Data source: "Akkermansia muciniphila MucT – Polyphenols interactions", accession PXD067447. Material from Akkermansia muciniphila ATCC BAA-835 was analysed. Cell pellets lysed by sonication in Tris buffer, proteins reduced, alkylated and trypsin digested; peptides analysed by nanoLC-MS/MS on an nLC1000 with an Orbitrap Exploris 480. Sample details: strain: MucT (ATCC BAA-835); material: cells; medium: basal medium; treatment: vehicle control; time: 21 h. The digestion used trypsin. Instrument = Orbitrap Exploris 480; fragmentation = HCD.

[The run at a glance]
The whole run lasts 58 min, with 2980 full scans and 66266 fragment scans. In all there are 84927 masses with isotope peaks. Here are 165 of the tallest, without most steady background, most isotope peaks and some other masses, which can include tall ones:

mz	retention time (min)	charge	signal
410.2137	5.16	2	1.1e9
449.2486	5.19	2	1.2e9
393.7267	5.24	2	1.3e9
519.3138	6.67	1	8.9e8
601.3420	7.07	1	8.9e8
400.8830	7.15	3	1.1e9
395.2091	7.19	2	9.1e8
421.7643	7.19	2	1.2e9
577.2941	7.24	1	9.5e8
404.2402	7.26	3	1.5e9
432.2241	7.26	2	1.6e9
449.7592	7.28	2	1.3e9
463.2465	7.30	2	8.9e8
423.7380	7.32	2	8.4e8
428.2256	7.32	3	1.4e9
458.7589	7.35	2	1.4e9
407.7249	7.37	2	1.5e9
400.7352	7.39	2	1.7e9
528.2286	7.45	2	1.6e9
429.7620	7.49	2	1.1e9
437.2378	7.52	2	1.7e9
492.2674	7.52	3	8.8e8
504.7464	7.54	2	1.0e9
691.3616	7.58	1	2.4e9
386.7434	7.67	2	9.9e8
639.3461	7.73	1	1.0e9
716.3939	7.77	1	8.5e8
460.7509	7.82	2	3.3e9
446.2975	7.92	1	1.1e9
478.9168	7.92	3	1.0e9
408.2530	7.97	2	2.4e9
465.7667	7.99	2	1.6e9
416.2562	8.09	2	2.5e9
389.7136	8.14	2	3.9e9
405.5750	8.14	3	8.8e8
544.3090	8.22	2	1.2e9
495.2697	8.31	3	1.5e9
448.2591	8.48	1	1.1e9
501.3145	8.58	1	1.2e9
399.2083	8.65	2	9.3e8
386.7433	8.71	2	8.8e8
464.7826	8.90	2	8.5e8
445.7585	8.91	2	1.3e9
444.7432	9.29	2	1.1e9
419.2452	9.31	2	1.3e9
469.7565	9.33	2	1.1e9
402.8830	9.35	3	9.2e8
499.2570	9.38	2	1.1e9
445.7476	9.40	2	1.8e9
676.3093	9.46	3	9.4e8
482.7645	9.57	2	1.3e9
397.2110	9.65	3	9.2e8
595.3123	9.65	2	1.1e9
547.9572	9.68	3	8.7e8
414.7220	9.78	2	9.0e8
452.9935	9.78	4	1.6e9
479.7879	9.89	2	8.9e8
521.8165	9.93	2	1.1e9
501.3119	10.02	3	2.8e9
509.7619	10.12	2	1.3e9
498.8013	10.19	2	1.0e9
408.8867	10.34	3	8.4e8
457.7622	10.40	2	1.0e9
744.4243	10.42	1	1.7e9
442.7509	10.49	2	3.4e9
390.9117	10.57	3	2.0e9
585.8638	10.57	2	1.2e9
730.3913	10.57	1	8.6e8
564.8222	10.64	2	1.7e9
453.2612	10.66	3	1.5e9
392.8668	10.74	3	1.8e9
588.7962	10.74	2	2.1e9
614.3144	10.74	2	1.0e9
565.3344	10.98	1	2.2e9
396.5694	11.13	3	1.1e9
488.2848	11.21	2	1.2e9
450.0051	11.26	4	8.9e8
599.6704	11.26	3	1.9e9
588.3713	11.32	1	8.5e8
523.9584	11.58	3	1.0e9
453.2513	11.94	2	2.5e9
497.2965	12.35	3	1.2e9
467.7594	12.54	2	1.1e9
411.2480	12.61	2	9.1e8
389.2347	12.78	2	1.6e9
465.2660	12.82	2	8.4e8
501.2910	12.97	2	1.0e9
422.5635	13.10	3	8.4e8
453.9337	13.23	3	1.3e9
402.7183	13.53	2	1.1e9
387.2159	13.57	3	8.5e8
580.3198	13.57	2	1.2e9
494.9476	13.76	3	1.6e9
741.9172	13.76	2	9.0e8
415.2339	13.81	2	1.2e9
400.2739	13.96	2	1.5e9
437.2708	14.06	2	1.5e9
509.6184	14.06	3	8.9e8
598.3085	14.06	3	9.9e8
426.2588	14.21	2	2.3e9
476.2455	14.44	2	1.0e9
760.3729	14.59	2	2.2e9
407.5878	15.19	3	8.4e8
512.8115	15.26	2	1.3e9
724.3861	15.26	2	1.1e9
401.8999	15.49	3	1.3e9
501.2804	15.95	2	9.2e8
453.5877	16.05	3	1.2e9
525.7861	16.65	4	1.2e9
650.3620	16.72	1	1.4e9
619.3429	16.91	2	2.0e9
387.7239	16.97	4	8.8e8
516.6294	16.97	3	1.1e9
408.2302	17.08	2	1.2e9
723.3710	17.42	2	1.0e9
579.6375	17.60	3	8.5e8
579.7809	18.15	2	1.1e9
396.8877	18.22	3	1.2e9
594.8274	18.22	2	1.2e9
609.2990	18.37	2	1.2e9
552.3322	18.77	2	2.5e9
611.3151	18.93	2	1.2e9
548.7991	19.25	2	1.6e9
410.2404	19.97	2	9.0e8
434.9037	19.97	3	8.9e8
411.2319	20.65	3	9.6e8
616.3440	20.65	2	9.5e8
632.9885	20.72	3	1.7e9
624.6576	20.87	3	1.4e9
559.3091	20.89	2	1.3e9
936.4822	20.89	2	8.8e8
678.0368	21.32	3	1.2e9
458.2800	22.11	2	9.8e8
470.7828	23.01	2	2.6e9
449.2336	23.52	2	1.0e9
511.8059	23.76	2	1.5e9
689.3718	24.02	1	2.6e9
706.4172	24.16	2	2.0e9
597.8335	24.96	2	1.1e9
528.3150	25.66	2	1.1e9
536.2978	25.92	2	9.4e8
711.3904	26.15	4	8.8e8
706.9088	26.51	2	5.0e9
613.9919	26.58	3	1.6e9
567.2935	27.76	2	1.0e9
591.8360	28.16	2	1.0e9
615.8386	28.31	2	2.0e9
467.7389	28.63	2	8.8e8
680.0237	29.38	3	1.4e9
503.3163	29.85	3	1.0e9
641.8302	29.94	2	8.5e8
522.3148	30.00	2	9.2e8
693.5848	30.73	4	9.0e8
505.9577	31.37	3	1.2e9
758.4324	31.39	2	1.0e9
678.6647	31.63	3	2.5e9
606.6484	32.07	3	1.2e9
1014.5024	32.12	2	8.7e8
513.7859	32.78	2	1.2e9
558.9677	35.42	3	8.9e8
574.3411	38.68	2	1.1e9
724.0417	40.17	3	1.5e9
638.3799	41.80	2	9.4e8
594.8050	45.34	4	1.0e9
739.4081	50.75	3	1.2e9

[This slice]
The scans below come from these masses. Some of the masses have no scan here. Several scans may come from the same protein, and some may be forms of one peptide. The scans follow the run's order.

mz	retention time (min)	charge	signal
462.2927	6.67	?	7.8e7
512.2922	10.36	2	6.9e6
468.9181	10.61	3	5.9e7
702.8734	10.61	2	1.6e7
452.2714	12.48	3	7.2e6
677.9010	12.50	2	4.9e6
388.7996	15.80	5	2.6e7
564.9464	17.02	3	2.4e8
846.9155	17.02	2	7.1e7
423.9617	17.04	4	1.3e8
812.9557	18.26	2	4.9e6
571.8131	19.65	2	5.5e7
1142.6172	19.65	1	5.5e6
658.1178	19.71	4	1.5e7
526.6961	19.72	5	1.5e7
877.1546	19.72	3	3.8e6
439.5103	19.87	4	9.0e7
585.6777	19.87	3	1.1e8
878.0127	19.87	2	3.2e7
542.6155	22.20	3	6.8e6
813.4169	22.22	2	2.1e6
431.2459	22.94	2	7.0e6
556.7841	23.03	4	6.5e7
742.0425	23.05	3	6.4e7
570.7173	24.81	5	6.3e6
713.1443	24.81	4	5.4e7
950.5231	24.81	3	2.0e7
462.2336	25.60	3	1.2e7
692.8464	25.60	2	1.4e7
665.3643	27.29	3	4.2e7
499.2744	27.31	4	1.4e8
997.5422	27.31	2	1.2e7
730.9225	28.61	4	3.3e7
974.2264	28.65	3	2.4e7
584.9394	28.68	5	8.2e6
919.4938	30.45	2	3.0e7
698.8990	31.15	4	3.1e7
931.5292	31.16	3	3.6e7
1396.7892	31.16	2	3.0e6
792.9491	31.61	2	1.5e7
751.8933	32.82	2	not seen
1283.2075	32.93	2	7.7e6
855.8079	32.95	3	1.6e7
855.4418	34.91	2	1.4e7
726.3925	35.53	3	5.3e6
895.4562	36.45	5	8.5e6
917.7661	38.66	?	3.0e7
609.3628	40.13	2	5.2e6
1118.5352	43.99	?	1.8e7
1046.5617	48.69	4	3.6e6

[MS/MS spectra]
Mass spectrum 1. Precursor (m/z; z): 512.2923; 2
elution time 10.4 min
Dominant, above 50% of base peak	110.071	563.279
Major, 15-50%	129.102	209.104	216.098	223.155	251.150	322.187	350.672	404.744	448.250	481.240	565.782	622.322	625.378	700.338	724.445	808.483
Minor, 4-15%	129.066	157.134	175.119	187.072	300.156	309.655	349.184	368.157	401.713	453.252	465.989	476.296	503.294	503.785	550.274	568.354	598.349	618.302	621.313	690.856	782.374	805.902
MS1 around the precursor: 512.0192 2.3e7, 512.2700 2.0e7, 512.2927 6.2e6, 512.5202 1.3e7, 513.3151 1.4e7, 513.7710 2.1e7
Best hit: TNPLHKWK
Confidence: 80%
Explained peaks:
110.071 → imm. H
129.102 → y1-18
216.098 → b2
404.744 → y6^2
453.252 → y7-17^2
476.296 → int PLHK
503.294 → precursor-18^2
503.785 → precursor-17^2
598.349 → y4
808.483 → y6
Probably mixed in: IAHLTEHLSTNKHDVSSR/4 at m/z 512.02, with y1 175.119, b3 322.187, y3 349.184, y4 448.250, y5 563.279, y6 700.338

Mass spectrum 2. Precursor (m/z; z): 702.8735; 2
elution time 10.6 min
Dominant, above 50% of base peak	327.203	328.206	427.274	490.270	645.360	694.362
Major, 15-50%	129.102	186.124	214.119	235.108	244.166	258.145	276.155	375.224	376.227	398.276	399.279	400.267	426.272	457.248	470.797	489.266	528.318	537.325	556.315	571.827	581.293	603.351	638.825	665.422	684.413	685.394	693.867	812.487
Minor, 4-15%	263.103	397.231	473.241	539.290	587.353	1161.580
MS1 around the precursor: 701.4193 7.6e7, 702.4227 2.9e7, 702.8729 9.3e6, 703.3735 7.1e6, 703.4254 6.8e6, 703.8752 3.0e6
Best hit: DFSDKFKHRPK
Confidence: 99%
Explained peaks:
129.102 → y1-18
235.108 → a2
244.166 → y2
263.103 → b2
400.267 → y3
470.797 → y7^2
537.325 → y4
571.827 → y9^2
581.293 → b9^2
645.360 → y10^2
665.422 → y5
693.867 → precursor-18^2
694.362 → precursor-17^2
812.487 → y6
1161.580 → b9

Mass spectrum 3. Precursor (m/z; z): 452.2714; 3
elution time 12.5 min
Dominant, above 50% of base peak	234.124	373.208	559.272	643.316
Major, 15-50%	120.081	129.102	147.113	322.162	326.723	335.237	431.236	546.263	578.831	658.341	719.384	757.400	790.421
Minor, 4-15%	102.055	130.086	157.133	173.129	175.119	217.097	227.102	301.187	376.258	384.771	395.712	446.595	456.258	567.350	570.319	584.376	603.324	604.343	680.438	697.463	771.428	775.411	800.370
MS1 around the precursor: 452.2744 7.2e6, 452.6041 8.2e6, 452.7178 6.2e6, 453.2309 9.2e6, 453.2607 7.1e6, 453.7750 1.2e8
Best hit: KVKVEIVGEPEK
Confidence: 90%
Explained peaks:
102.055 → imm. E
129.102 → y1-18
130.086 → y1-17
147.113 → y1
373.208 → y3
446.595 → precursor-17^3
559.272 → y5
567.350 → b5-17
584.376 → b5
658.341 → y6
680.438 → b6-17
697.463 → b6
771.428 → y7
Probably mixed in: LADRFPGK/2 at m/z 452.26, with y3 301.187, b4 456.258, b5 603.324, y6 719.384, b7 757.400, y7 790.421

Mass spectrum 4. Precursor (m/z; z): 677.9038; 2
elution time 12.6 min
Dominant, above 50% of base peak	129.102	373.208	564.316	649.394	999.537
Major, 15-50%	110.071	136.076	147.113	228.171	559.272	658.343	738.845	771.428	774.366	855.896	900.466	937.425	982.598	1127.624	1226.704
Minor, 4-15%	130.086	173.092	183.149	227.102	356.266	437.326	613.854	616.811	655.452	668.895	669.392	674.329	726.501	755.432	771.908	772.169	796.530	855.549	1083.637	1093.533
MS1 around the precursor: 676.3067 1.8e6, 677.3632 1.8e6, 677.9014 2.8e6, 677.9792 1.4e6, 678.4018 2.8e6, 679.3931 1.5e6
Same neutral mass as scan 3, at another charge and at about the same time. Recurring here: scan 3's y1, y3, y5, y6 and y7.
Best hit: KVKVEIVGEPEK
Confidence: 99%
Explained peaks:
129.102 → y1-18
130.086 → y1-17
147.113 → y1
227.102 → int EP
228.171 → b2
356.266 → b3
373.208 → y3
437.326 → b4-18
559.272 → y5
564.316 → y10^2
613.854 → y11^2
658.343 → y6
668.895 → precursor-18^2
669.392 → precursor-17^2
771.428 → y7
796.530 → b7
900.466 → y8
982.598 → b9
999.537 → y9
1127.624 → y10
1226.704 → y11

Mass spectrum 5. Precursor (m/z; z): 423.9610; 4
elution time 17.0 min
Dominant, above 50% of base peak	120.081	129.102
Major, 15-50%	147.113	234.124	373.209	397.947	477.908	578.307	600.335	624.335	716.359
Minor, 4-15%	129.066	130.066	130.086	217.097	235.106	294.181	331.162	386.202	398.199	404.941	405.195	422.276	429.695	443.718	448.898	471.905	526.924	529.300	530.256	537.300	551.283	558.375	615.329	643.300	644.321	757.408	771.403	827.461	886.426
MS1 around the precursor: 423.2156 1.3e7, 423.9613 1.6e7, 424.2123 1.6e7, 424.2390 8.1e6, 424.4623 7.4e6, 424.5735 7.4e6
Best hit: NFSDKSKDFSDKFK
Confidence: 99%
Explained peaks:
120.081 → imm. F
129.102 → y1-18
130.086 → y1-17
147.113 → y1
217.097 → int FS-18
234.124 → a2
235.106 → int FS
294.181 → y2
331.162 → int SDK
386.202 → y6^2
422.276 → y3
443.718 → y7^2
448.898 → y11^3
477.908 → y12^3
537.300 → y4
551.283 → y9^2
615.329 → y10^2
624.335 → y5
716.359 → y12^2
771.403 → y6
886.426 → y7
Probably mixed in: AGGSKLLDGVPEK/3 at m/z 424.24, with b2 129.066, y3 373.209, y5 529.300, y6 644.321, y7 757.408

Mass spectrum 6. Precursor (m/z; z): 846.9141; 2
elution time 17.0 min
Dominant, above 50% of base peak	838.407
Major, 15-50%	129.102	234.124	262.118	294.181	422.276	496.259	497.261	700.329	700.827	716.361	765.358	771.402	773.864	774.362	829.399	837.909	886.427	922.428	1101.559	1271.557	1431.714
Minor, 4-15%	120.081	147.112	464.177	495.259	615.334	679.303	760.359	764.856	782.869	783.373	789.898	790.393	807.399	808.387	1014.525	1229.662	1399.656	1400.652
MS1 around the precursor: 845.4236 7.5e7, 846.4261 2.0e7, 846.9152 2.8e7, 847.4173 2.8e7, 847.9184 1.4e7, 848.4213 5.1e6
Same neutral mass as scan 5, in a different charge state and at about the same time. The peaks in common include that scan's y1, y2, y3, y6, y7, y10^2 and y12^2.
Best hit: NFSDKSKDFSDKFK
Confidence: 99%
Explained peaks:
120.081 → imm. F
129.102 → y1-18
147.112 → y1
234.124 → a2
262.118 → b2
294.181 → y2
422.276 → y3
464.177 → b4
615.334 → y10^2
679.303 → b6
700.329 → b12^2
700.827 → b12^2 M+1
716.361 → y12^2
764.856 → b13-18^2
765.358 → b13-17^2
771.402 → y6
773.864 → b13^2
774.362 → b13^2 M+1
789.898 → y13^2
790.393 → y13^2 M+1
807.399 → b7
837.909 → precursor-18^2
838.407 → precursor-17^2
886.427 → y7
922.428 → b8
1014.525 → y8
1101.559 → y9
1229.662 → y10
1271.557 → b11
1399.656 → b12
1400.652 → b12 M+1
1431.714 → y12

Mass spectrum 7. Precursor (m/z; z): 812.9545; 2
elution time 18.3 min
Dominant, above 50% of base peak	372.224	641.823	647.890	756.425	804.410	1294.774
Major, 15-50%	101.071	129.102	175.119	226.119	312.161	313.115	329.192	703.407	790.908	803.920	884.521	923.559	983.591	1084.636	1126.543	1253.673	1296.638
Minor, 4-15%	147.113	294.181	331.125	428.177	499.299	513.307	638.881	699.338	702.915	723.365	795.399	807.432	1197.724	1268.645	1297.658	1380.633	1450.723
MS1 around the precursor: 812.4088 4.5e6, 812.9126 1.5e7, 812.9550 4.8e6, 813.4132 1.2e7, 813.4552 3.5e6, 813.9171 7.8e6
Best hit: DSQPLTVKPSSLPQK
Confidence: 99%
Explained peaks:
101.071 → imm. Q
129.102 → y1-18
147.113 → y1
226.119 → int QP
313.115 → b3-18
331.125 → b3
372.224 → y3
428.177 → b4
638.881 → y12-18^2
647.890 → y12^2
702.915 → y13-18^2
703.407 → y13-17^2
723.365 → b7-18
756.425 → y7
884.521 → y8
983.591 → y9
1084.636 → y10
1197.724 → y11
1253.673 → b12
1294.774 → y12

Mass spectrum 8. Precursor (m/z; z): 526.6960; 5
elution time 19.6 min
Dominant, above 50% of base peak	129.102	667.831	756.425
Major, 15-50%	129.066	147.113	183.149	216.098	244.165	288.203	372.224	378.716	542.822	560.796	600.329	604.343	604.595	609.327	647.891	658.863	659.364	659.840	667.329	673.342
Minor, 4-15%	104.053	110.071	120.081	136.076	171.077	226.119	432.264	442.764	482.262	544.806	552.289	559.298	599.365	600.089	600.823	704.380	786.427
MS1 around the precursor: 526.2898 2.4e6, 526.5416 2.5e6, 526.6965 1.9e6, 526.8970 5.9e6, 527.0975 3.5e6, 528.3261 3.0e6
Against scan 7, the neutral mass is about 1004.55 Da heavier. The peaks in common include scan 7's y1, y3, y7 and y12^2.
Best hit: TNPLHKWKDSQPLTVKPSSLPQK
Confidence: 90%
Explained peaks:
110.071 → imm. H
129.102 → y1-18
147.113 → y1
216.098 → b2
372.224 → y3
378.716 → y7^2
432.264 → y12^3
442.764 → y8^2
482.262 → int PSSLP
542.822 → y10^2
552.289 → b9-17^2
560.796 → b9^2
599.365 → y11^2
647.891 → y12^2
756.425 → y7

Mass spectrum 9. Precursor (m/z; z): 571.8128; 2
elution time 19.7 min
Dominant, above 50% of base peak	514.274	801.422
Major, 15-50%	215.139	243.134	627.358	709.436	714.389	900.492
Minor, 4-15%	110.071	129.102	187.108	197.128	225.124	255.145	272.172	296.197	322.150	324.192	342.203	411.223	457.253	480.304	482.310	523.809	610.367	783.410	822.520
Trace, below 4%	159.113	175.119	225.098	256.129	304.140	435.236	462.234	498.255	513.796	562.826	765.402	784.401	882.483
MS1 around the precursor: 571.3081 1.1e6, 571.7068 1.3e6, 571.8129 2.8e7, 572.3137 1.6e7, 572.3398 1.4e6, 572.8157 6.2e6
Best hit: ELVSSIGNAPR
Confidence: 99%
Explained peaks:
159.113 → int VS-28
175.119 → y1
187.108 → int VS
215.139 → a2
225.124 → b2-18
243.134 → b2
255.145 → y2-17
272.172 → y2
324.192 → b3-18
342.203 → b3
411.223 → b4-18
457.253 → y4
498.255 → b5-18
514.274 → y5
627.358 → y6
714.389 → y7
783.410 → y8-18
784.401 → y8-17
801.422 → y8
882.483 → y9-18
900.492 → y9

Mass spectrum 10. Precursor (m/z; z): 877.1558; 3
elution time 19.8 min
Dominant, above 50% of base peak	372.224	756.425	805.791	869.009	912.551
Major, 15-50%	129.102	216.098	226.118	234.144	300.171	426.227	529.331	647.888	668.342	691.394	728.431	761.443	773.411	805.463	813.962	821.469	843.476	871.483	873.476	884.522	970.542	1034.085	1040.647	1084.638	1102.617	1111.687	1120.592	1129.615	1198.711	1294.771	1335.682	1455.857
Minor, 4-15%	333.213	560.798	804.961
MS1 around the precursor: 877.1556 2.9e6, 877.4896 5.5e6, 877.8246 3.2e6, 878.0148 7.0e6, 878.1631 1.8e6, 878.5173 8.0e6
Same neutral mass as scan 8, at another charge and at about the same time. Shared peaks include that scan's b2, b9^2, y3, y7 and y12^2.
Best hit: TNPLHKWKDSQPLTVKPSSLPQK
Confidence: 90%
Explained peaks:
129.102 → y1-18
216.098 → b2
226.118 → int QP
372.224 → y3
560.798 → b9^2
647.888 → y12^2
668.342 → b11^2
691.394 → b6
756.425 → y7
773.411 → b13^2
871.483 → precursor-17^3
873.476 → b15^2
884.522 → y8
1034.085 → y18^2
1084.638 → y10
1102.617 → y19^2
1120.592 → b9
1129.615 → b20^2
1294.771 → y12
1335.682 → b11
Probably mixed in: IWGSLSAKPGKTPVVSK/2 at m/z 878.02, with y2 234.144, b2 300.171, y3 333.213, y5 529.331, b8 843.476, y9 912.551, y10 1040.647, y11 1111.687, y12 1198.711, y15 1455.857

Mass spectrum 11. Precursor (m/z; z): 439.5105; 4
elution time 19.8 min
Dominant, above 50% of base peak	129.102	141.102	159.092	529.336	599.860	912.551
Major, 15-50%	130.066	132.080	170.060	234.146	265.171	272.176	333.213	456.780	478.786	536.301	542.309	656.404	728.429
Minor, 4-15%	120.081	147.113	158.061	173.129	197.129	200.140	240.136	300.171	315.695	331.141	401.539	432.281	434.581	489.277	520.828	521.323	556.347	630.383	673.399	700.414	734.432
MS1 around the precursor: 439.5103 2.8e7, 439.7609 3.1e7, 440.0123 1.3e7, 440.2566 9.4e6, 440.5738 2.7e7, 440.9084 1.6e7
Best hit: IWGSLSAKPGKTPVVSK
Confidence: 99%
Explained peaks:
129.102 → y1-18
147.113 → y1
159.092 → imm. W
197.129 → int PV
200.140 → int AK
234.146 → y2
265.171 → y5^2
272.176 → a2
300.171 → b2
315.695 → y6^2
331.141 → int WGS
333.213 → y3
432.281 → y4
456.780 → y9^2
520.828 → y10^2
529.336 → y5
556.347 → y11^2
599.860 → y12^2
630.383 → y6
656.404 → y13^2
728.429 → y15^2
912.551 → y9

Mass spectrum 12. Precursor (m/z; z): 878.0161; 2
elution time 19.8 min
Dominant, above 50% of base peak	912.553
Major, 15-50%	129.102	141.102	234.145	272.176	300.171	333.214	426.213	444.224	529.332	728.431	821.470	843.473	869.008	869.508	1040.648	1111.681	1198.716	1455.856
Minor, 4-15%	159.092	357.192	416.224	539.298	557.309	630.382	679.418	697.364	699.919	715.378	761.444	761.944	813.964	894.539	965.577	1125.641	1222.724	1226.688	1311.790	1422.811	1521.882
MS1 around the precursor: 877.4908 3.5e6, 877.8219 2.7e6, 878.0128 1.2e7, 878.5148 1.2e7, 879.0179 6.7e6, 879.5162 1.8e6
Same neutral mass as scan 11, at another charge and at about the same time. Recurring here: scan 11's b2, y2, y3, y5, y6, y9 and y15^2.
Best hit: IWGSLSAKPGKTPVVSK
Confidence: 99%
Explained peaks:
129.102 → y1-18
159.092 → imm. W
234.145 → y2
272.176 → a2
300.171 → b2
333.214 → y3
357.192 → b3
426.213 → b4-18
444.224 → b4
529.332 → y5
539.298 → b5-18
557.309 → b5
630.382 → y6
697.364 → b7-18
699.919 → y14^2
715.378 → b7
728.431 → y15^2
761.444 → b15^2
761.944 → b15^2 M+1
821.470 → y16^2
843.473 → b8
869.008 → precursor-18^2
869.508 → precursor-18^2 M+1
894.539 → y9-18
912.553 → y9
1040.648 → y10
1111.681 → y11
1125.641 → b11
1198.716 → y12
1226.688 → b12
1311.790 → y13
1422.811 → b14
1455.856 → y15
1521.882 → b15

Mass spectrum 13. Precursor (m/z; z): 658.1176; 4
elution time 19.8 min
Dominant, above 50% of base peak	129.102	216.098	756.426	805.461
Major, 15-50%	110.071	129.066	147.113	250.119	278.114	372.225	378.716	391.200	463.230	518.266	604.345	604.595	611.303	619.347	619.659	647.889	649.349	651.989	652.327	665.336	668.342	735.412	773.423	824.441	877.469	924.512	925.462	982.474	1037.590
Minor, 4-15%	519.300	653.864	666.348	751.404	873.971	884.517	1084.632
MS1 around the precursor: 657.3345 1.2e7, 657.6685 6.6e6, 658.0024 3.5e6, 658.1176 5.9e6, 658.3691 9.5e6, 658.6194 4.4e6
Same neutral mass as scan 8, at another charge and at about the same time. The peaks in common include that scan's b2, y1, y3, y7, y7^2 and y12^2.
Best hit: TNPLHKWKDSQPLTVKPSSLPQK
Confidence: 90%
Explained peaks:
110.071 → imm. H
129.102 → y1-18
147.113 → y1
216.098 → b2
372.225 → y3
378.716 → y7^2
604.345 → y21^4
604.595 → y21^4 M+1
647.889 → y12^2
653.864 → precursor-17^4
668.342 → b11^2
735.412 → y19^3
756.426 → y7
773.423 → b13^2
805.461 → y21^3
877.469 → b7
884.517 → y8
1084.632 → y10

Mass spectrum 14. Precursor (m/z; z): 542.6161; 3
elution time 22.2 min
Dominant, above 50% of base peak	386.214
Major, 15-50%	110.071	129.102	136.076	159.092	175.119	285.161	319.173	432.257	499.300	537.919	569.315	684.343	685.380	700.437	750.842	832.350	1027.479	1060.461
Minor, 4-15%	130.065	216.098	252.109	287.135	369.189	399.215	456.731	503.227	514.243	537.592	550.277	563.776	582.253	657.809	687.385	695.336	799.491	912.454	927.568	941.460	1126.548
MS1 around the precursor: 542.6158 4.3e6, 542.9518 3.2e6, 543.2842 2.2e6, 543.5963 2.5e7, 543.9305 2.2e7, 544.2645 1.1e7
Best hit: NHKGLYNNWIPNR
Confidence: 90%
Explained peaks:
110.071 → imm. H
136.076 → imm. Y
159.092 → imm. W
175.119 → y1
252.109 → b2
369.189 → y3-17
386.214 → y3
499.300 → y4
685.380 → y5
941.460 → b8
Probably mixed in: SAGAVAINAIAK/2 at m/z 543.32, with b3 216.098, b4 287.135, y7 700.437, y10 927.568

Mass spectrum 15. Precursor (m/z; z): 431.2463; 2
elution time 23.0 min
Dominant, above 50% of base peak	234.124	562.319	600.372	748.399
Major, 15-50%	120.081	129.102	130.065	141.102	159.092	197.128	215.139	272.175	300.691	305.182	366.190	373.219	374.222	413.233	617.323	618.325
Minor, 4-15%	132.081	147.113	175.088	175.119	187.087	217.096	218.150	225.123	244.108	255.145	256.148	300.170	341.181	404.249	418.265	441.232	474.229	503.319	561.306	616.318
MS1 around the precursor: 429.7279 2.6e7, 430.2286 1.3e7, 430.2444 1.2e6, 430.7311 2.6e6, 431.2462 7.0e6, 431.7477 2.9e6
Compared with scan 12, the neutral mass is about 893.54 Da lighter. Recurring here: that scan's b2. Moved by the same mass: scan 12's y10 to 147.113 (y1 here), y12 to 305.182 (y3 here), y15 to 562.319 (y6 here).
Best hit: IWGSLSAK
Confidence: 98%
Explained peaks:
129.102 → y1-18
147.113 → y1
159.092 → imm. W
218.150 → y2
272.175 → a2
300.170 → b2
305.182 → y3
366.190 → y7-17^2
418.265 → y4
562.319 → y6
748.399 → y7

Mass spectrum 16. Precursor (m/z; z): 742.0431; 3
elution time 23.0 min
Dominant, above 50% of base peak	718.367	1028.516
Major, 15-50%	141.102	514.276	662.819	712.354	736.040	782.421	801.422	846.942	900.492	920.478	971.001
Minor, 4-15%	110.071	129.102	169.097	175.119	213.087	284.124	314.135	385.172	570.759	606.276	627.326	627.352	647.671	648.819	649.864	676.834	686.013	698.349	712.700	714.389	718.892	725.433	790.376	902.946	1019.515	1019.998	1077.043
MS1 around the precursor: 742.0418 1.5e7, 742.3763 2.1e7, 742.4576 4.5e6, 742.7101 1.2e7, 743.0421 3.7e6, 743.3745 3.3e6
Compared with scan 9, this peptide measures about 1081.50 Da heavier. The peaks in common include that scan's y1, y5, y6, y7, y8 and y9.
Best hit: APDTFEQHRELVSSIGNAPR
Confidence: 99%
Explained peaks:
110.071 → imm. H
141.102 → a2
169.097 → b2
175.119 → y1
213.087 → int PD
284.124 → b3
314.135 → int PDT
385.172 → b4
514.276 → y5
606.276 → b10^2
627.352 → y6
647.671 → y17^3
649.864 → y12^2
662.819 → b11^2
686.013 → y18^3
712.354 → b12^2
714.389 → y7
718.367 → y19^3
736.040 → precursor-18^3
782.421 → y14^2
790.376 → b14-18^2
801.422 → y8
846.942 → y15^2
900.492 → y9
920.478 → y16^2
971.001 → y17^2
1019.515 → y18-18^2
1019.998 → y18-17^2
1028.516 → y18^2
1077.043 → y19^2

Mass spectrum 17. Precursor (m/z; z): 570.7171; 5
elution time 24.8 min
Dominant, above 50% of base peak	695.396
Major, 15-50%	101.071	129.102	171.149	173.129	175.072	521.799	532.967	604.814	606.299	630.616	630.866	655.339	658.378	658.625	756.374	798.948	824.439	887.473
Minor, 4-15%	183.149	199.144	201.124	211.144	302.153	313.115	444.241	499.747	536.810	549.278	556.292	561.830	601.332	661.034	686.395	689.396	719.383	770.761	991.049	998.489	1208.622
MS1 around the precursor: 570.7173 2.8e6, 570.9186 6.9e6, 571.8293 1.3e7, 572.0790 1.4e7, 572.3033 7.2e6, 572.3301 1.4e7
Best hit: DSQPLTVKPSSLPQKLDKPALGPNYR
Confidence: 90%
Explained peaks:
101.071 → imm. Q
175.072 → a2
313.115 → b3-18
444.241 → y8^2
532.967 → y14^3
549.278 → y4
606.299 → y5
661.034 → y18^3
686.395 → y12^2
719.383 → y6
798.948 → y14^2
887.473 → y8
991.049 → y18^2

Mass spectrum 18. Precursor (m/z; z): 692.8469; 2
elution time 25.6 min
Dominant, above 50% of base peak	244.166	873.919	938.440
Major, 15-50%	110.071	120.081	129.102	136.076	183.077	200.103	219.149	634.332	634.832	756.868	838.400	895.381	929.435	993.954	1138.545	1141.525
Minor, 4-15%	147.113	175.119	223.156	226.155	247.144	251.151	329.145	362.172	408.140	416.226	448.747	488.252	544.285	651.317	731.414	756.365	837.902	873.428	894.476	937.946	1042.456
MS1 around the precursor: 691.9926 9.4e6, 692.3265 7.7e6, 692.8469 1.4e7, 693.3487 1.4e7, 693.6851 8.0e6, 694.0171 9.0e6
Best hit: VFDEYMLKDPK
Confidence: 99%
Explained peaks:
120.081 → imm. F
129.102 → y1-18
136.076 → imm. Y
147.113 → y1
219.149 → a2
226.155 → y2-18
244.166 → y2
247.144 → b2
362.172 → b3
408.140 → int DEY
488.252 → int MLKD
731.414 → y6
894.476 → y7
1138.545 → y9
1141.525 → b9

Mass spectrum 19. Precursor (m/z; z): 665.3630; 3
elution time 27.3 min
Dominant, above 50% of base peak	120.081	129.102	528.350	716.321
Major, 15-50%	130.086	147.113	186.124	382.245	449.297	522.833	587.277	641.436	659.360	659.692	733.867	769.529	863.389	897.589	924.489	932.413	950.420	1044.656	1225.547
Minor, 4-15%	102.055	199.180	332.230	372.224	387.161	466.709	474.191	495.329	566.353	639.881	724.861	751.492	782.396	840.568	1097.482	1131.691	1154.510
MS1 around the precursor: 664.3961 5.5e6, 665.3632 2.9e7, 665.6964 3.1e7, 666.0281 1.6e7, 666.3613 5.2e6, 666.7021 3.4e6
Best hit: RDDSLEFSFGAKLPVGKK
Confidence: 99%
Explained peaks:
102.055 → imm. E
120.081 → imm. F
129.102 → y1-18
130.086 → y1-17
147.113 → y1
186.124 → int GK
332.230 → y3
382.245 → int PVGK
387.161 → b3
449.297 → y9^2
466.709 → b8-18^2
474.191 → b4
522.833 → y10^2
528.350 → y5
566.353 → y11^2
587.277 → b5
639.881 → y12^2
641.436 → y6
659.360 → precursor-18^3
659.692 → precursor-17^3
716.321 → b6
724.861 → b13-18^2
733.867 → b13^2
769.529 → y7
782.396 → b14^2
840.568 → y8
863.389 → b7
897.589 → y9
924.489 → b17^2
932.413 → b8-18
950.420 → b8
1044.656 → y10
1097.482 → b9
1131.691 → y11
1154.510 → b10
1225.547 → b11

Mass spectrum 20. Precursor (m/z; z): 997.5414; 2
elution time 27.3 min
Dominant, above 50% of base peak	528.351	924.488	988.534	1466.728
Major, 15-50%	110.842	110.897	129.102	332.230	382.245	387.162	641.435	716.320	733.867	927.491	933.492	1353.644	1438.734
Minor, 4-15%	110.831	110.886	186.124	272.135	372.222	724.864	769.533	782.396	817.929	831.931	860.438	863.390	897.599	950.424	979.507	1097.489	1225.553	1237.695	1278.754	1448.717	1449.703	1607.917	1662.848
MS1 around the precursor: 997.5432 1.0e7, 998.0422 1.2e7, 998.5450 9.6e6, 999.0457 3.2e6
The same neutral mass as scan 19, at another charge and at about the same time. Recurring here: that scan's b11, b13^2, b14^2, b17^2, y3, y5, y6 and y7.
Best hit: RDDSLEFSFGAKLPVGKK
Confidence: 99%
Explained peaks:
129.102 → y1-18
186.124 → int GK
272.135 → b2
332.230 → y3
382.245 → int PVGK
387.162 → b3
528.351 → y5
641.435 → y6
716.320 → b6
724.864 → b13-18^2
733.867 → b13^2
769.533 → y7
782.396 → b14^2
831.931 → b15^2
860.438 → b16^2
863.390 → b7
924.488 → b17^2
950.424 → b8
988.534 → precursor-18^2
1097.489 → b9
1225.553 → b11
1278.754 → y12
1353.644 → b12
1438.734 → a13
1448.717 → b13-18
1449.703 → b13-17
1466.728 → b13
1607.917 → y15
1662.848 → b15

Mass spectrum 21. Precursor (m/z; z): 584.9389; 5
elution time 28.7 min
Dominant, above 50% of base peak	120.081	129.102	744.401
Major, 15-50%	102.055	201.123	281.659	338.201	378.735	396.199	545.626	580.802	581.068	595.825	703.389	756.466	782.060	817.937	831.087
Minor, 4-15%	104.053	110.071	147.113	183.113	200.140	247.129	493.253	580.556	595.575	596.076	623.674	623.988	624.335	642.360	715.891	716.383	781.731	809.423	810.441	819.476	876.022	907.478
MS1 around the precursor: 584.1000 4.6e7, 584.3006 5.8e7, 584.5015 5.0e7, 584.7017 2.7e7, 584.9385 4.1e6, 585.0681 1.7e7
Best hit: KVKVEIVGEPEKTSLLLDGEPAGTAVLK
Confidence: 60%
Explained peaks:
102.055 → imm. E
129.102 → y1-18
147.113 → y1
378.735 → y8^2
642.360 → y13^2
756.466 → y8
819.476 → b15^2
876.022 → b16^2

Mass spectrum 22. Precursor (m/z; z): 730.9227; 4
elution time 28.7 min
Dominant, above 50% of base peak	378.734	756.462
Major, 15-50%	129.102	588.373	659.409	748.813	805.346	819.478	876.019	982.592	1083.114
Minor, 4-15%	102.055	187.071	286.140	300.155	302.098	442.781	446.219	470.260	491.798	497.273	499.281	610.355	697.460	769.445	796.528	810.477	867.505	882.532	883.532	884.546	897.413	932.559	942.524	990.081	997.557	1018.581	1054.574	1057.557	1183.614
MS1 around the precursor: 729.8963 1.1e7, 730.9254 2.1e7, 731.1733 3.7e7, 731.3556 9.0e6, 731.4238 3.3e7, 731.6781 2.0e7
Best hit: KVKVEIVGEPEKTSLLLDGEPAGTAVLK
Confidence: 90%
Explained peaks:
102.055 → imm. E
129.102 → y1-18
187.071 → int GE
286.140 → int VGE
302.098 → int DGE
378.734 → y8^2
491.798 → b9^2
497.273 → int PAGTAV
588.373 → y6
659.409 → y7
697.460 → b6
756.462 → y8
796.528 → b7
810.477 → b15-18^2
819.478 → b15^2
876.019 → b16^2
932.559 → b17^2
942.524 → y10
982.592 → b9
990.081 → b18^2
1018.581 → b19^2
1057.557 → y11
1083.114 → b20^2

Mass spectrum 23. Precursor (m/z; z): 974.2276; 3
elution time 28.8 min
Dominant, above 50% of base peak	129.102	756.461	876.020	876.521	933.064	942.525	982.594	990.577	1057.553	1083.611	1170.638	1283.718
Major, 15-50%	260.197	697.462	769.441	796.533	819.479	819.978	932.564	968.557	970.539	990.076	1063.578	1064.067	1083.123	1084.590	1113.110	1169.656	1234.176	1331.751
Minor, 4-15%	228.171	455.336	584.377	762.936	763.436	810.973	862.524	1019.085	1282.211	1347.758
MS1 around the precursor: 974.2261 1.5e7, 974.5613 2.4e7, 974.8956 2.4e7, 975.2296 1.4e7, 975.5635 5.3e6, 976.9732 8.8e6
The same neutral mass as scan 22, in a different charge state and at about the same time. The peaks in common include that scan's b9, b15^2, b16^2, b17^2, b18^2, y8, y10 and y11.
Best hit: KVKVEIVGEPEKTSLLLDGEPAGTAVLK
Confidence: 90%
Explained peaks:
129.102 → y1-18
228.171 → b2
260.197 → y2
455.336 → b4
584.377 → b5
697.462 → b6
756.461 → y8
762.936 → b14^2
763.436 → b14^2 M+1
796.533 → b7
810.973 → b15-17^2
819.479 → b15^2
819.978 → b15^2 M+1
876.020 → b16^2
876.521 → b16^2 M+1
932.564 → b17^2
933.064 → b17^2 M+1
942.525 → y10
968.557 → precursor-17^3
982.594 → b9
990.076 → b18^2
990.577 → b18^2 M+1
1057.553 → y11
1170.638 → y12
1283.718 → y13

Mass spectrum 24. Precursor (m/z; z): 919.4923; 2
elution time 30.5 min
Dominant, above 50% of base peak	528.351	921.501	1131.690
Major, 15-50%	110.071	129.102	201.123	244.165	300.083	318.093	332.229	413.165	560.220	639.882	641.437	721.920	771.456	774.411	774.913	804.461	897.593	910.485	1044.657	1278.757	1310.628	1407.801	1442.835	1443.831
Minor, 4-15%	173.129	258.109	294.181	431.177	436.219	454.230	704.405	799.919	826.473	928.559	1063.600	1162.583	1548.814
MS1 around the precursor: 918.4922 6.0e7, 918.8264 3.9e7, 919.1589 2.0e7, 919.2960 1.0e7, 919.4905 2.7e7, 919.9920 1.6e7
Relative to scan 19, the neutral mass is about 156.10 Da lighter. Shared peaks include that scan's y3, y5, y6, y9, y10, y11 and y12^2. Shifted by that mass: scan 19's b4 to 318.093 (b3 here), b5 to 431.177 (b4 here), b6 to 560.220 (b5 here).
Best hit: DDSLEFSFGAKLPVGKK
Confidence: 99%
Explained peaks:
129.102 → y1-18
173.129 → int SL-28
201.123 → int SL
300.083 → b3-18
318.093 → b3
332.229 → y3
413.165 → b4-18
431.177 → b4
528.351 → y5
560.220 → b5
639.882 → y12^2
641.437 → y6
704.405 → y13^2
804.461 → y15^2
897.593 → y9
910.485 → precursor-18^2
1044.657 → y10
1131.690 → y11
1278.757 → y12
1310.628 → b12
1407.801 → y13

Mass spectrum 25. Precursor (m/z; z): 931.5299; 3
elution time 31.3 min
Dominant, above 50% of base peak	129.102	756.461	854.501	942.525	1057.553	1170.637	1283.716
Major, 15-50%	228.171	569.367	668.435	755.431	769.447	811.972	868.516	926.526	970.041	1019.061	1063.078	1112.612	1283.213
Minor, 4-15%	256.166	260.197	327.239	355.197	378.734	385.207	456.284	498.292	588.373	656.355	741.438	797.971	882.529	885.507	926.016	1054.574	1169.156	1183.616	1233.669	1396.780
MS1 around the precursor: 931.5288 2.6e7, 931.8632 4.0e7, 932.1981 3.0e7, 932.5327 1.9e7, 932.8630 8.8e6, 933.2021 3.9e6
Relative to scan 23, the neutral mass is about 128.09 Da lighter. The peaks in common include scan 23's y2, y8, y10, y11, y12 and y13. Moved by the same mass: scan 23's b4 to 327.239 (b3 here), b5 to 456.284 (b4 here), b6 to 569.367 (b5 here), b7 to 668.435 (b6 here), b9 to 854.501 (b8 here).
Best hit: VKVEIVGEPEKTSLLLDGEPAGTAVLK
Confidence: 99%
Explained peaks:
129.102 → y1-18
228.171 → b2
260.197 → y2
327.239 → b3
355.197 → int PEK
378.734 → y8^2
456.284 → b4
569.367 → b5
588.373 → y6
668.435 → b6
755.431 → b14^2
756.461 → y8
811.972 → b15^2
854.501 → b8
868.516 → b16^2
885.507 → y9
942.525 → y10
970.041 → y19^2
1019.061 → b19^2
1057.553 → y11
1063.078 → y21^2
1112.612 → y22^2
1169.156 → y23^2
1170.637 → y12
1233.669 → y24^2
1283.213 → y25^2
1283.716 → y13
1396.780 → b13

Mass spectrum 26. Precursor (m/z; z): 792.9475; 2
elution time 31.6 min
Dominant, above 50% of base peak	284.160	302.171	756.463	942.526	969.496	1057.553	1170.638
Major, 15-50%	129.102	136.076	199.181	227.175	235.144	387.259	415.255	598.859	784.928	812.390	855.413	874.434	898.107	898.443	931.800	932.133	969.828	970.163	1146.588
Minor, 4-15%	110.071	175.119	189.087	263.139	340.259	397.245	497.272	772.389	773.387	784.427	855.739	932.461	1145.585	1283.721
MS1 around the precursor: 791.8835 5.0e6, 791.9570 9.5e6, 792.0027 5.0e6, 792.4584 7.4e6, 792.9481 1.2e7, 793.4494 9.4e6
Compared with scan 25, this peptide measures about 1207.69 Da lighter. The peaks in common include scan 25's y8, y10, y11, y12 and y13. Shifted by that mass: that scan's b13 to 189.087 (b2 here).
Best hit: TSLLLDGEPAGTAVLK
Confidence: 90%
Explained peaks:
129.102 → y1-18
189.087 → b2
199.181 → int LL-28
227.175 → int LL
284.160 → b3-18
302.171 → b3
340.259 → int LLL
387.259 → a4
397.245 → b4-18
415.255 → b4
497.272 → int PAGTAV
756.463 → y8
784.427 → precursor-17^2
942.526 → y10
1057.553 → y11
1170.638 → y12
1283.721 → y13

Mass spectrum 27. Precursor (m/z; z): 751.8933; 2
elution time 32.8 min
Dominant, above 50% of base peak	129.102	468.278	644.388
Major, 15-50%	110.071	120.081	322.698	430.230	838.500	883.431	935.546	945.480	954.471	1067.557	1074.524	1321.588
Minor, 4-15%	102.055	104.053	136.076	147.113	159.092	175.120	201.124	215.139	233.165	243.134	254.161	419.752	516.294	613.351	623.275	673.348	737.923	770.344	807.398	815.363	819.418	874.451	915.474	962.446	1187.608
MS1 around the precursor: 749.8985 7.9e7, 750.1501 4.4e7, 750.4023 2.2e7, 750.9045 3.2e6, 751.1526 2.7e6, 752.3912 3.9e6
Best hit: LTMELELTAAPEGK
Confidence: 90%
Explained peaks:
102.055 → imm. E
104.053 → imm. M
129.102 → y1-18
147.113 → y1
215.139 → b2
430.230 → y4
673.348 → y7
915.474 → y9
Probably mixed in: FIAHDADLALLEADDPRPFK/3 at m/z 752.06, with y5 644.388, b7 770.344, b8 883.431, y8 945.480, b9 954.471, b10 1067.557, y9 1074.524, y10 1187.608

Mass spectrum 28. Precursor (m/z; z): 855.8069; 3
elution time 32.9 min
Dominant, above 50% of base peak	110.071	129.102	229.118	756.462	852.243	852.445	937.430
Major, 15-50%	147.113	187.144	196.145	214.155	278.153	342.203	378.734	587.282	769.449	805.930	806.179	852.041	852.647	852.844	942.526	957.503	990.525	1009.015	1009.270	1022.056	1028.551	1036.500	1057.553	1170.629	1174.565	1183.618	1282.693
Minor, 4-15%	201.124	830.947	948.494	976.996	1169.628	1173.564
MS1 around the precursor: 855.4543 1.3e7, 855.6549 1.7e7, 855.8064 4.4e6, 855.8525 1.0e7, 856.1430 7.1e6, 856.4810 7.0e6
Relative to scan 25, this peptide measures about 227.17 Da lighter. Shared peaks include that scan's y8, y8^2, y10, y11 and y12. Moved by the same mass: that scan's b4 to 229.118 (b2 here), b5 to 342.203 (b3 here).
Best hit: VEIVGEPEKTSLLLDGEPAGTAVLK
Confidence: 90%
Explained peaks:
129.102 → y1-18
147.113 → y1
201.124 → a2
229.118 → b2
342.203 → b3
378.734 → y8^2
756.462 → y8
942.526 → y10
1057.553 → y11
1170.629 → y12
1282.693 → b12

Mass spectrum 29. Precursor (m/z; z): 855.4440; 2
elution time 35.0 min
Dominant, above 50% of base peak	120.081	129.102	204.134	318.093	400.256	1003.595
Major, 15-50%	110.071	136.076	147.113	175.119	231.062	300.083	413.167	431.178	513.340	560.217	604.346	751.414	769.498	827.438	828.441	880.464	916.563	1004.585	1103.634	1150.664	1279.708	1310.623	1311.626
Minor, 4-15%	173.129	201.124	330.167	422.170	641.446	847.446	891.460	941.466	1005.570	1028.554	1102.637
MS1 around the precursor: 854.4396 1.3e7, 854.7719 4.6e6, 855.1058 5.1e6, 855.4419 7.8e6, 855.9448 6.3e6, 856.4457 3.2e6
Relative to scan 24, the neutral mass is about 128.10 Da lighter. Shared peaks include scan 24's b3, b4, b5 and b12. Shifted by that mass: scan 24's y3 to 204.134 (y2 here), y5 to 400.256 (y4 here), y6 to 513.340 (y5 here), y9 to 769.498 (y8 here), y10 to 916.563 (y9 here).
Best hit: DDSLEFSFGAKLPVGK
Confidence: 99%
Explained peaks:
120.081 → imm. F
129.102 → y1-18
147.113 → y1
173.129 → int SL-28
201.124 → int SL
204.134 → y2
231.062 → b2
300.083 → b3-18
318.093 → b3
330.167 → int SLE
400.256 → y4
413.167 → b4-18
431.178 → b4
513.340 → y5
560.217 → b5
769.498 → y8
916.563 → y9
1003.595 → y10
1150.664 → y11
1279.708 → y12
1310.623 → b12
1311.626 → b12 M+1

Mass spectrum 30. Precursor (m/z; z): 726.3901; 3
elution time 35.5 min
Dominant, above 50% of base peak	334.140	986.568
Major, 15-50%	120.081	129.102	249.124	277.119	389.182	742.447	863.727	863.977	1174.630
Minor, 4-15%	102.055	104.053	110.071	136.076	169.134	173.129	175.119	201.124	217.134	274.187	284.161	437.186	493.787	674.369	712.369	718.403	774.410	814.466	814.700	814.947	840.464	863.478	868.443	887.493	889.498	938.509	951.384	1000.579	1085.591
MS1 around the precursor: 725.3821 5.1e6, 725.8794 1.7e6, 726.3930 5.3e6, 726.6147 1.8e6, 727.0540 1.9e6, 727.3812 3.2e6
Best hit: TSLLLDGEPAGTAVLKNFSDK selected as M+1
Confidence: 60%
Explained peaks:
102.055 → imm. E
120.081 → imm. F
129.102 → y1-18
284.161 → b3-18
674.369 → y13^2

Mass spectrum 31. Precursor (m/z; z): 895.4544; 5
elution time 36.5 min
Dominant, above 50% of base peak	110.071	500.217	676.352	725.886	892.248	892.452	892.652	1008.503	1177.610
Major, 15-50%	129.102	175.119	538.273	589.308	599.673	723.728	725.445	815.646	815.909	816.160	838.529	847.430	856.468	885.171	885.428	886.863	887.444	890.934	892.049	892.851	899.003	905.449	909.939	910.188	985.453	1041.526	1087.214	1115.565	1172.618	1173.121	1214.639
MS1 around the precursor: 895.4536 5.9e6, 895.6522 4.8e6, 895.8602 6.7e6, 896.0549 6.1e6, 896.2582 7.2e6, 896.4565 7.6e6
Best hit: LGRPVFADCGVVHVGADEFYGDKEDYRHFANAVLTHALKR
Confidence: 90%
Explained peaks:
110.071 → imm. H
175.119 → y1
599.673 → y15^3
676.352 → b13^2
723.728 → y18^3
725.445 → y6
725.886 → b14^2
838.529 → y7
847.430 → b17^2
856.468 → b8
892.049 → precursor-17^5
892.248 → precursor-17^5 M+1
892.452 → precursor-17^5 M+2
892.652 → precursor-17^5 M+3
899.003 → y15^2
1008.503 → y26^3
1041.526 → y27^3
1087.214 → y28^3
1115.565 → b11
1214.639 → b12

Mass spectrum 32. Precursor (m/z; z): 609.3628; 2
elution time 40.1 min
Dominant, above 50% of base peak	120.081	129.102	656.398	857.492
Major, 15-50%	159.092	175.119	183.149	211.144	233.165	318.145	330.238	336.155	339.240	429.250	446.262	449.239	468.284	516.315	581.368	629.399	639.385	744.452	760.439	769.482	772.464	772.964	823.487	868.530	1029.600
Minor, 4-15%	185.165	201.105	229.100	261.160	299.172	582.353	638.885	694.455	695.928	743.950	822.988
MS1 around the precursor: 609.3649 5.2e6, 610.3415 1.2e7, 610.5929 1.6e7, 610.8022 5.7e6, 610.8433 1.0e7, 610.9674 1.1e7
Best hit: STFILPLKELG
Confidence: 99%
Explained peaks:
120.081 → imm. F
318.145 → b3-18
336.155 → b3
339.240 → int PLK
446.262 → y4
449.239 → b4
468.284 → int PLKE
581.368 → int PLKEL
656.398 → y6
769.482 → y7
772.464 → b7
1029.600 → b9

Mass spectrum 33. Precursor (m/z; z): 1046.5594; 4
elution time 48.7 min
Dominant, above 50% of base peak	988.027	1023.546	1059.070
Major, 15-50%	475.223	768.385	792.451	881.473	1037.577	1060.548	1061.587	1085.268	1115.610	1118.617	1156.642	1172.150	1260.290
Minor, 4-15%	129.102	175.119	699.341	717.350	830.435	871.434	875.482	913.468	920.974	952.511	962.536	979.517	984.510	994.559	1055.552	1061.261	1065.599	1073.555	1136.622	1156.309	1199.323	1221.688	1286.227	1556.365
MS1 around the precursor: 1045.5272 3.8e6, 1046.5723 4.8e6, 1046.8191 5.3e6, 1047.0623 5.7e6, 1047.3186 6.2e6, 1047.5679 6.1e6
Best hit: LTMELELTAAPEGKEQVLLAAPEGELLAVMKDGTVGFRR
Confidence: 90%
Explained peaks:
175.119 → y1
475.223 → b4
699.341 → b6-18
717.350 → b6
792.451 → y7
830.435 → b7
871.434 → b16^2
913.468 → b8-18
920.974 → b17^2
979.517 → y18-17^2
984.510 → b9-18
988.027 → y18^2
1023.546 → y19^2
1037.577 → y29^3
1055.552 → b10-18
1059.070 → y20^2
1073.555 → b10
1115.610 → y21^2
1118.617 → y32^3
1156.309 → y33^3
1156.642 → y33^3 M+1
1172.150 → y22^2
1199.323 → y34^3
1221.688 → y23^2

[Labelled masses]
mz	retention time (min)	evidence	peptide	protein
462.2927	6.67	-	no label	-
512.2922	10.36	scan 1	TNPLHKWK (uncertain)	Amuc_2136, if the peptide is right
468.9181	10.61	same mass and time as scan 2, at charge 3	DFSDKFKHRPK	Amuc_2136
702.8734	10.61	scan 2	DFSDKFKHRPK	Amuc_2136
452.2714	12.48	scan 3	KVKVEIVGEPEK	Amuc_2136
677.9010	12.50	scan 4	KVKVEIVGEPEK	Amuc_2136
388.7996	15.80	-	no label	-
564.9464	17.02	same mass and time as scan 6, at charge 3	NFSDKSKDFSDKFK	Amuc_2136
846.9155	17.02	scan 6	NFSDKSKDFSDKFK	Amuc_2136
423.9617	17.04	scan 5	NFSDKSKDFSDKFK	Amuc_2136
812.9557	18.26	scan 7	DSQPLTVKPSSLPQK	Amuc_2136
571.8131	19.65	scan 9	ELVSSIGNAPR	Amuc_2136
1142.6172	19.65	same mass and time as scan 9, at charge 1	ELVSSIGNAPR	Amuc_2136
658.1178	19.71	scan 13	TNPLHKWKDSQPLTVKPSSLPQK	Amuc_2136
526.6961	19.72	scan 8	TNPLHKWKDSQPLTVKPSSLPQK	Amuc_2136
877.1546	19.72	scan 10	TNPLHKWKDSQPLTVKPSSLPQK	Amuc_2136
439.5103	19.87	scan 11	IWGSLSAKPGKTPVVSK	Amuc_2136
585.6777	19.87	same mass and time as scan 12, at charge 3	IWGSLSAKPGKTPVVSK	Amuc_2136
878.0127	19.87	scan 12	IWGSLSAKPGKTPVVSK	Amuc_2136
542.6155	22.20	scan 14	NHKGLYNNWIPNR	Amuc_2136
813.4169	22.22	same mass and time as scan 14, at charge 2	NHKGLYNNWIPNR	Amuc_2136
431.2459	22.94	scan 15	IWGSLSAK	Amuc_2136
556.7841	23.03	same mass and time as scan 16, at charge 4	APDTFEQHRELVSSIGNAPR	Amuc_2136
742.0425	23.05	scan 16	APDTFEQHRELVSSIGNAPR	Amuc_2136
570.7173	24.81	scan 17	DSQPLTVKPSSLPQKLDKPALGPNYR	Amuc_2136
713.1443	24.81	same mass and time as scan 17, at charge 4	DSQPLTVKPSSLPQKLDKPALGPNYR	Amuc_2136
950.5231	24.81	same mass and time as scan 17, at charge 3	DSQPLTVKPSSLPQKLDKPALGPNYR	Amuc_2136
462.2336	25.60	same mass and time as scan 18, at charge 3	VFDEYMLKDPK	Amuc_2136
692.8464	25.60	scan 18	VFDEYMLKDPK	Amuc_2136
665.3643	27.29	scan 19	RDDSLEFSFGAKLPVGKK	Amuc_2136
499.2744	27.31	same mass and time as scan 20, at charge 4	RDDSLEFSFGAKLPVGKK	Amuc_2136
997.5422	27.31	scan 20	RDDSLEFSFGAKLPVGKK	Amuc_2136
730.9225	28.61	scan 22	KVKVEIVGEPEKTSLLLDGEPAGTAVLK	Amuc_2136
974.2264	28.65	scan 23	KVKVEIVGEPEKTSLLLDGEPAGTAVLK	Amuc_2136
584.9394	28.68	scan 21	KVKVEIVGEPEKTSLLLDGEPAGTAVLK (uncertain)	Amuc_2136, if the peptide is right
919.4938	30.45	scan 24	DDSLEFSFGAKLPVGKK	Amuc_2136
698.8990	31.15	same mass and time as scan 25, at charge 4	VKVEIVGEPEKTSLLLDGEPAGTAVLK	Amuc_2136
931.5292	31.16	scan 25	VKVEIVGEPEKTSLLLDGEPAGTAVLK	Amuc_2136
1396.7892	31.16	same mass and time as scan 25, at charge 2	VKVEIVGEPEKTSLLLDGEPAGTAVLK	Amuc_2136
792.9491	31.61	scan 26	TSLLLDGEPAGTAVLK	Amuc_2136
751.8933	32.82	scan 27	LTMELELTAAPEGK	Amuc_2136
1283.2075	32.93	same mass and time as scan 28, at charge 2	VEIVGEPEKTSLLLDGEPAGTAVLK	Amuc_2136
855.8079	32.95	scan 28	VEIVGEPEKTSLLLDGEPAGTAVLK	Amuc_2136
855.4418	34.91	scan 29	DDSLEFSFGAKLPVGK	Amuc_2136
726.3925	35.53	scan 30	TSLLLDGEPAGTAVLKNFSDK selected as M+1 (uncertain)	Amuc_2136, if the peptide is right
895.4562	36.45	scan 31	LGRPVFADCGVVHVGADEFYGDKEDYRHFANAVLTHALKR	Amuc_2136
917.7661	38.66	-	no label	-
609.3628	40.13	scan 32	STFILPLKELG	Amuc_2136
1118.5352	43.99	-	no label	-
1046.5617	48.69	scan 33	LTMELELTAAPEGKEQVLLAAPEGELLAVMKDGTVGFRR	Amuc_2136

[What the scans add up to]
- Scans 2, 3, 4, 5, 6, 7, 8, 9, 10, 11, 12, 13, 14, 15, 16, 17, 18, 19, 20, 22, 23, 24, 25, 26, 27, 28, 29, 31, 32 and 33: 23 peptides of Beta-hexosaminidase Amuc_2136 (Amuc_2136, B2UPR7). These scans cover residues 385-435, 441-457, 503-515, 573-727 and 731-741 of its 756 residues. Scans 1, 21 and 30 may belong here too.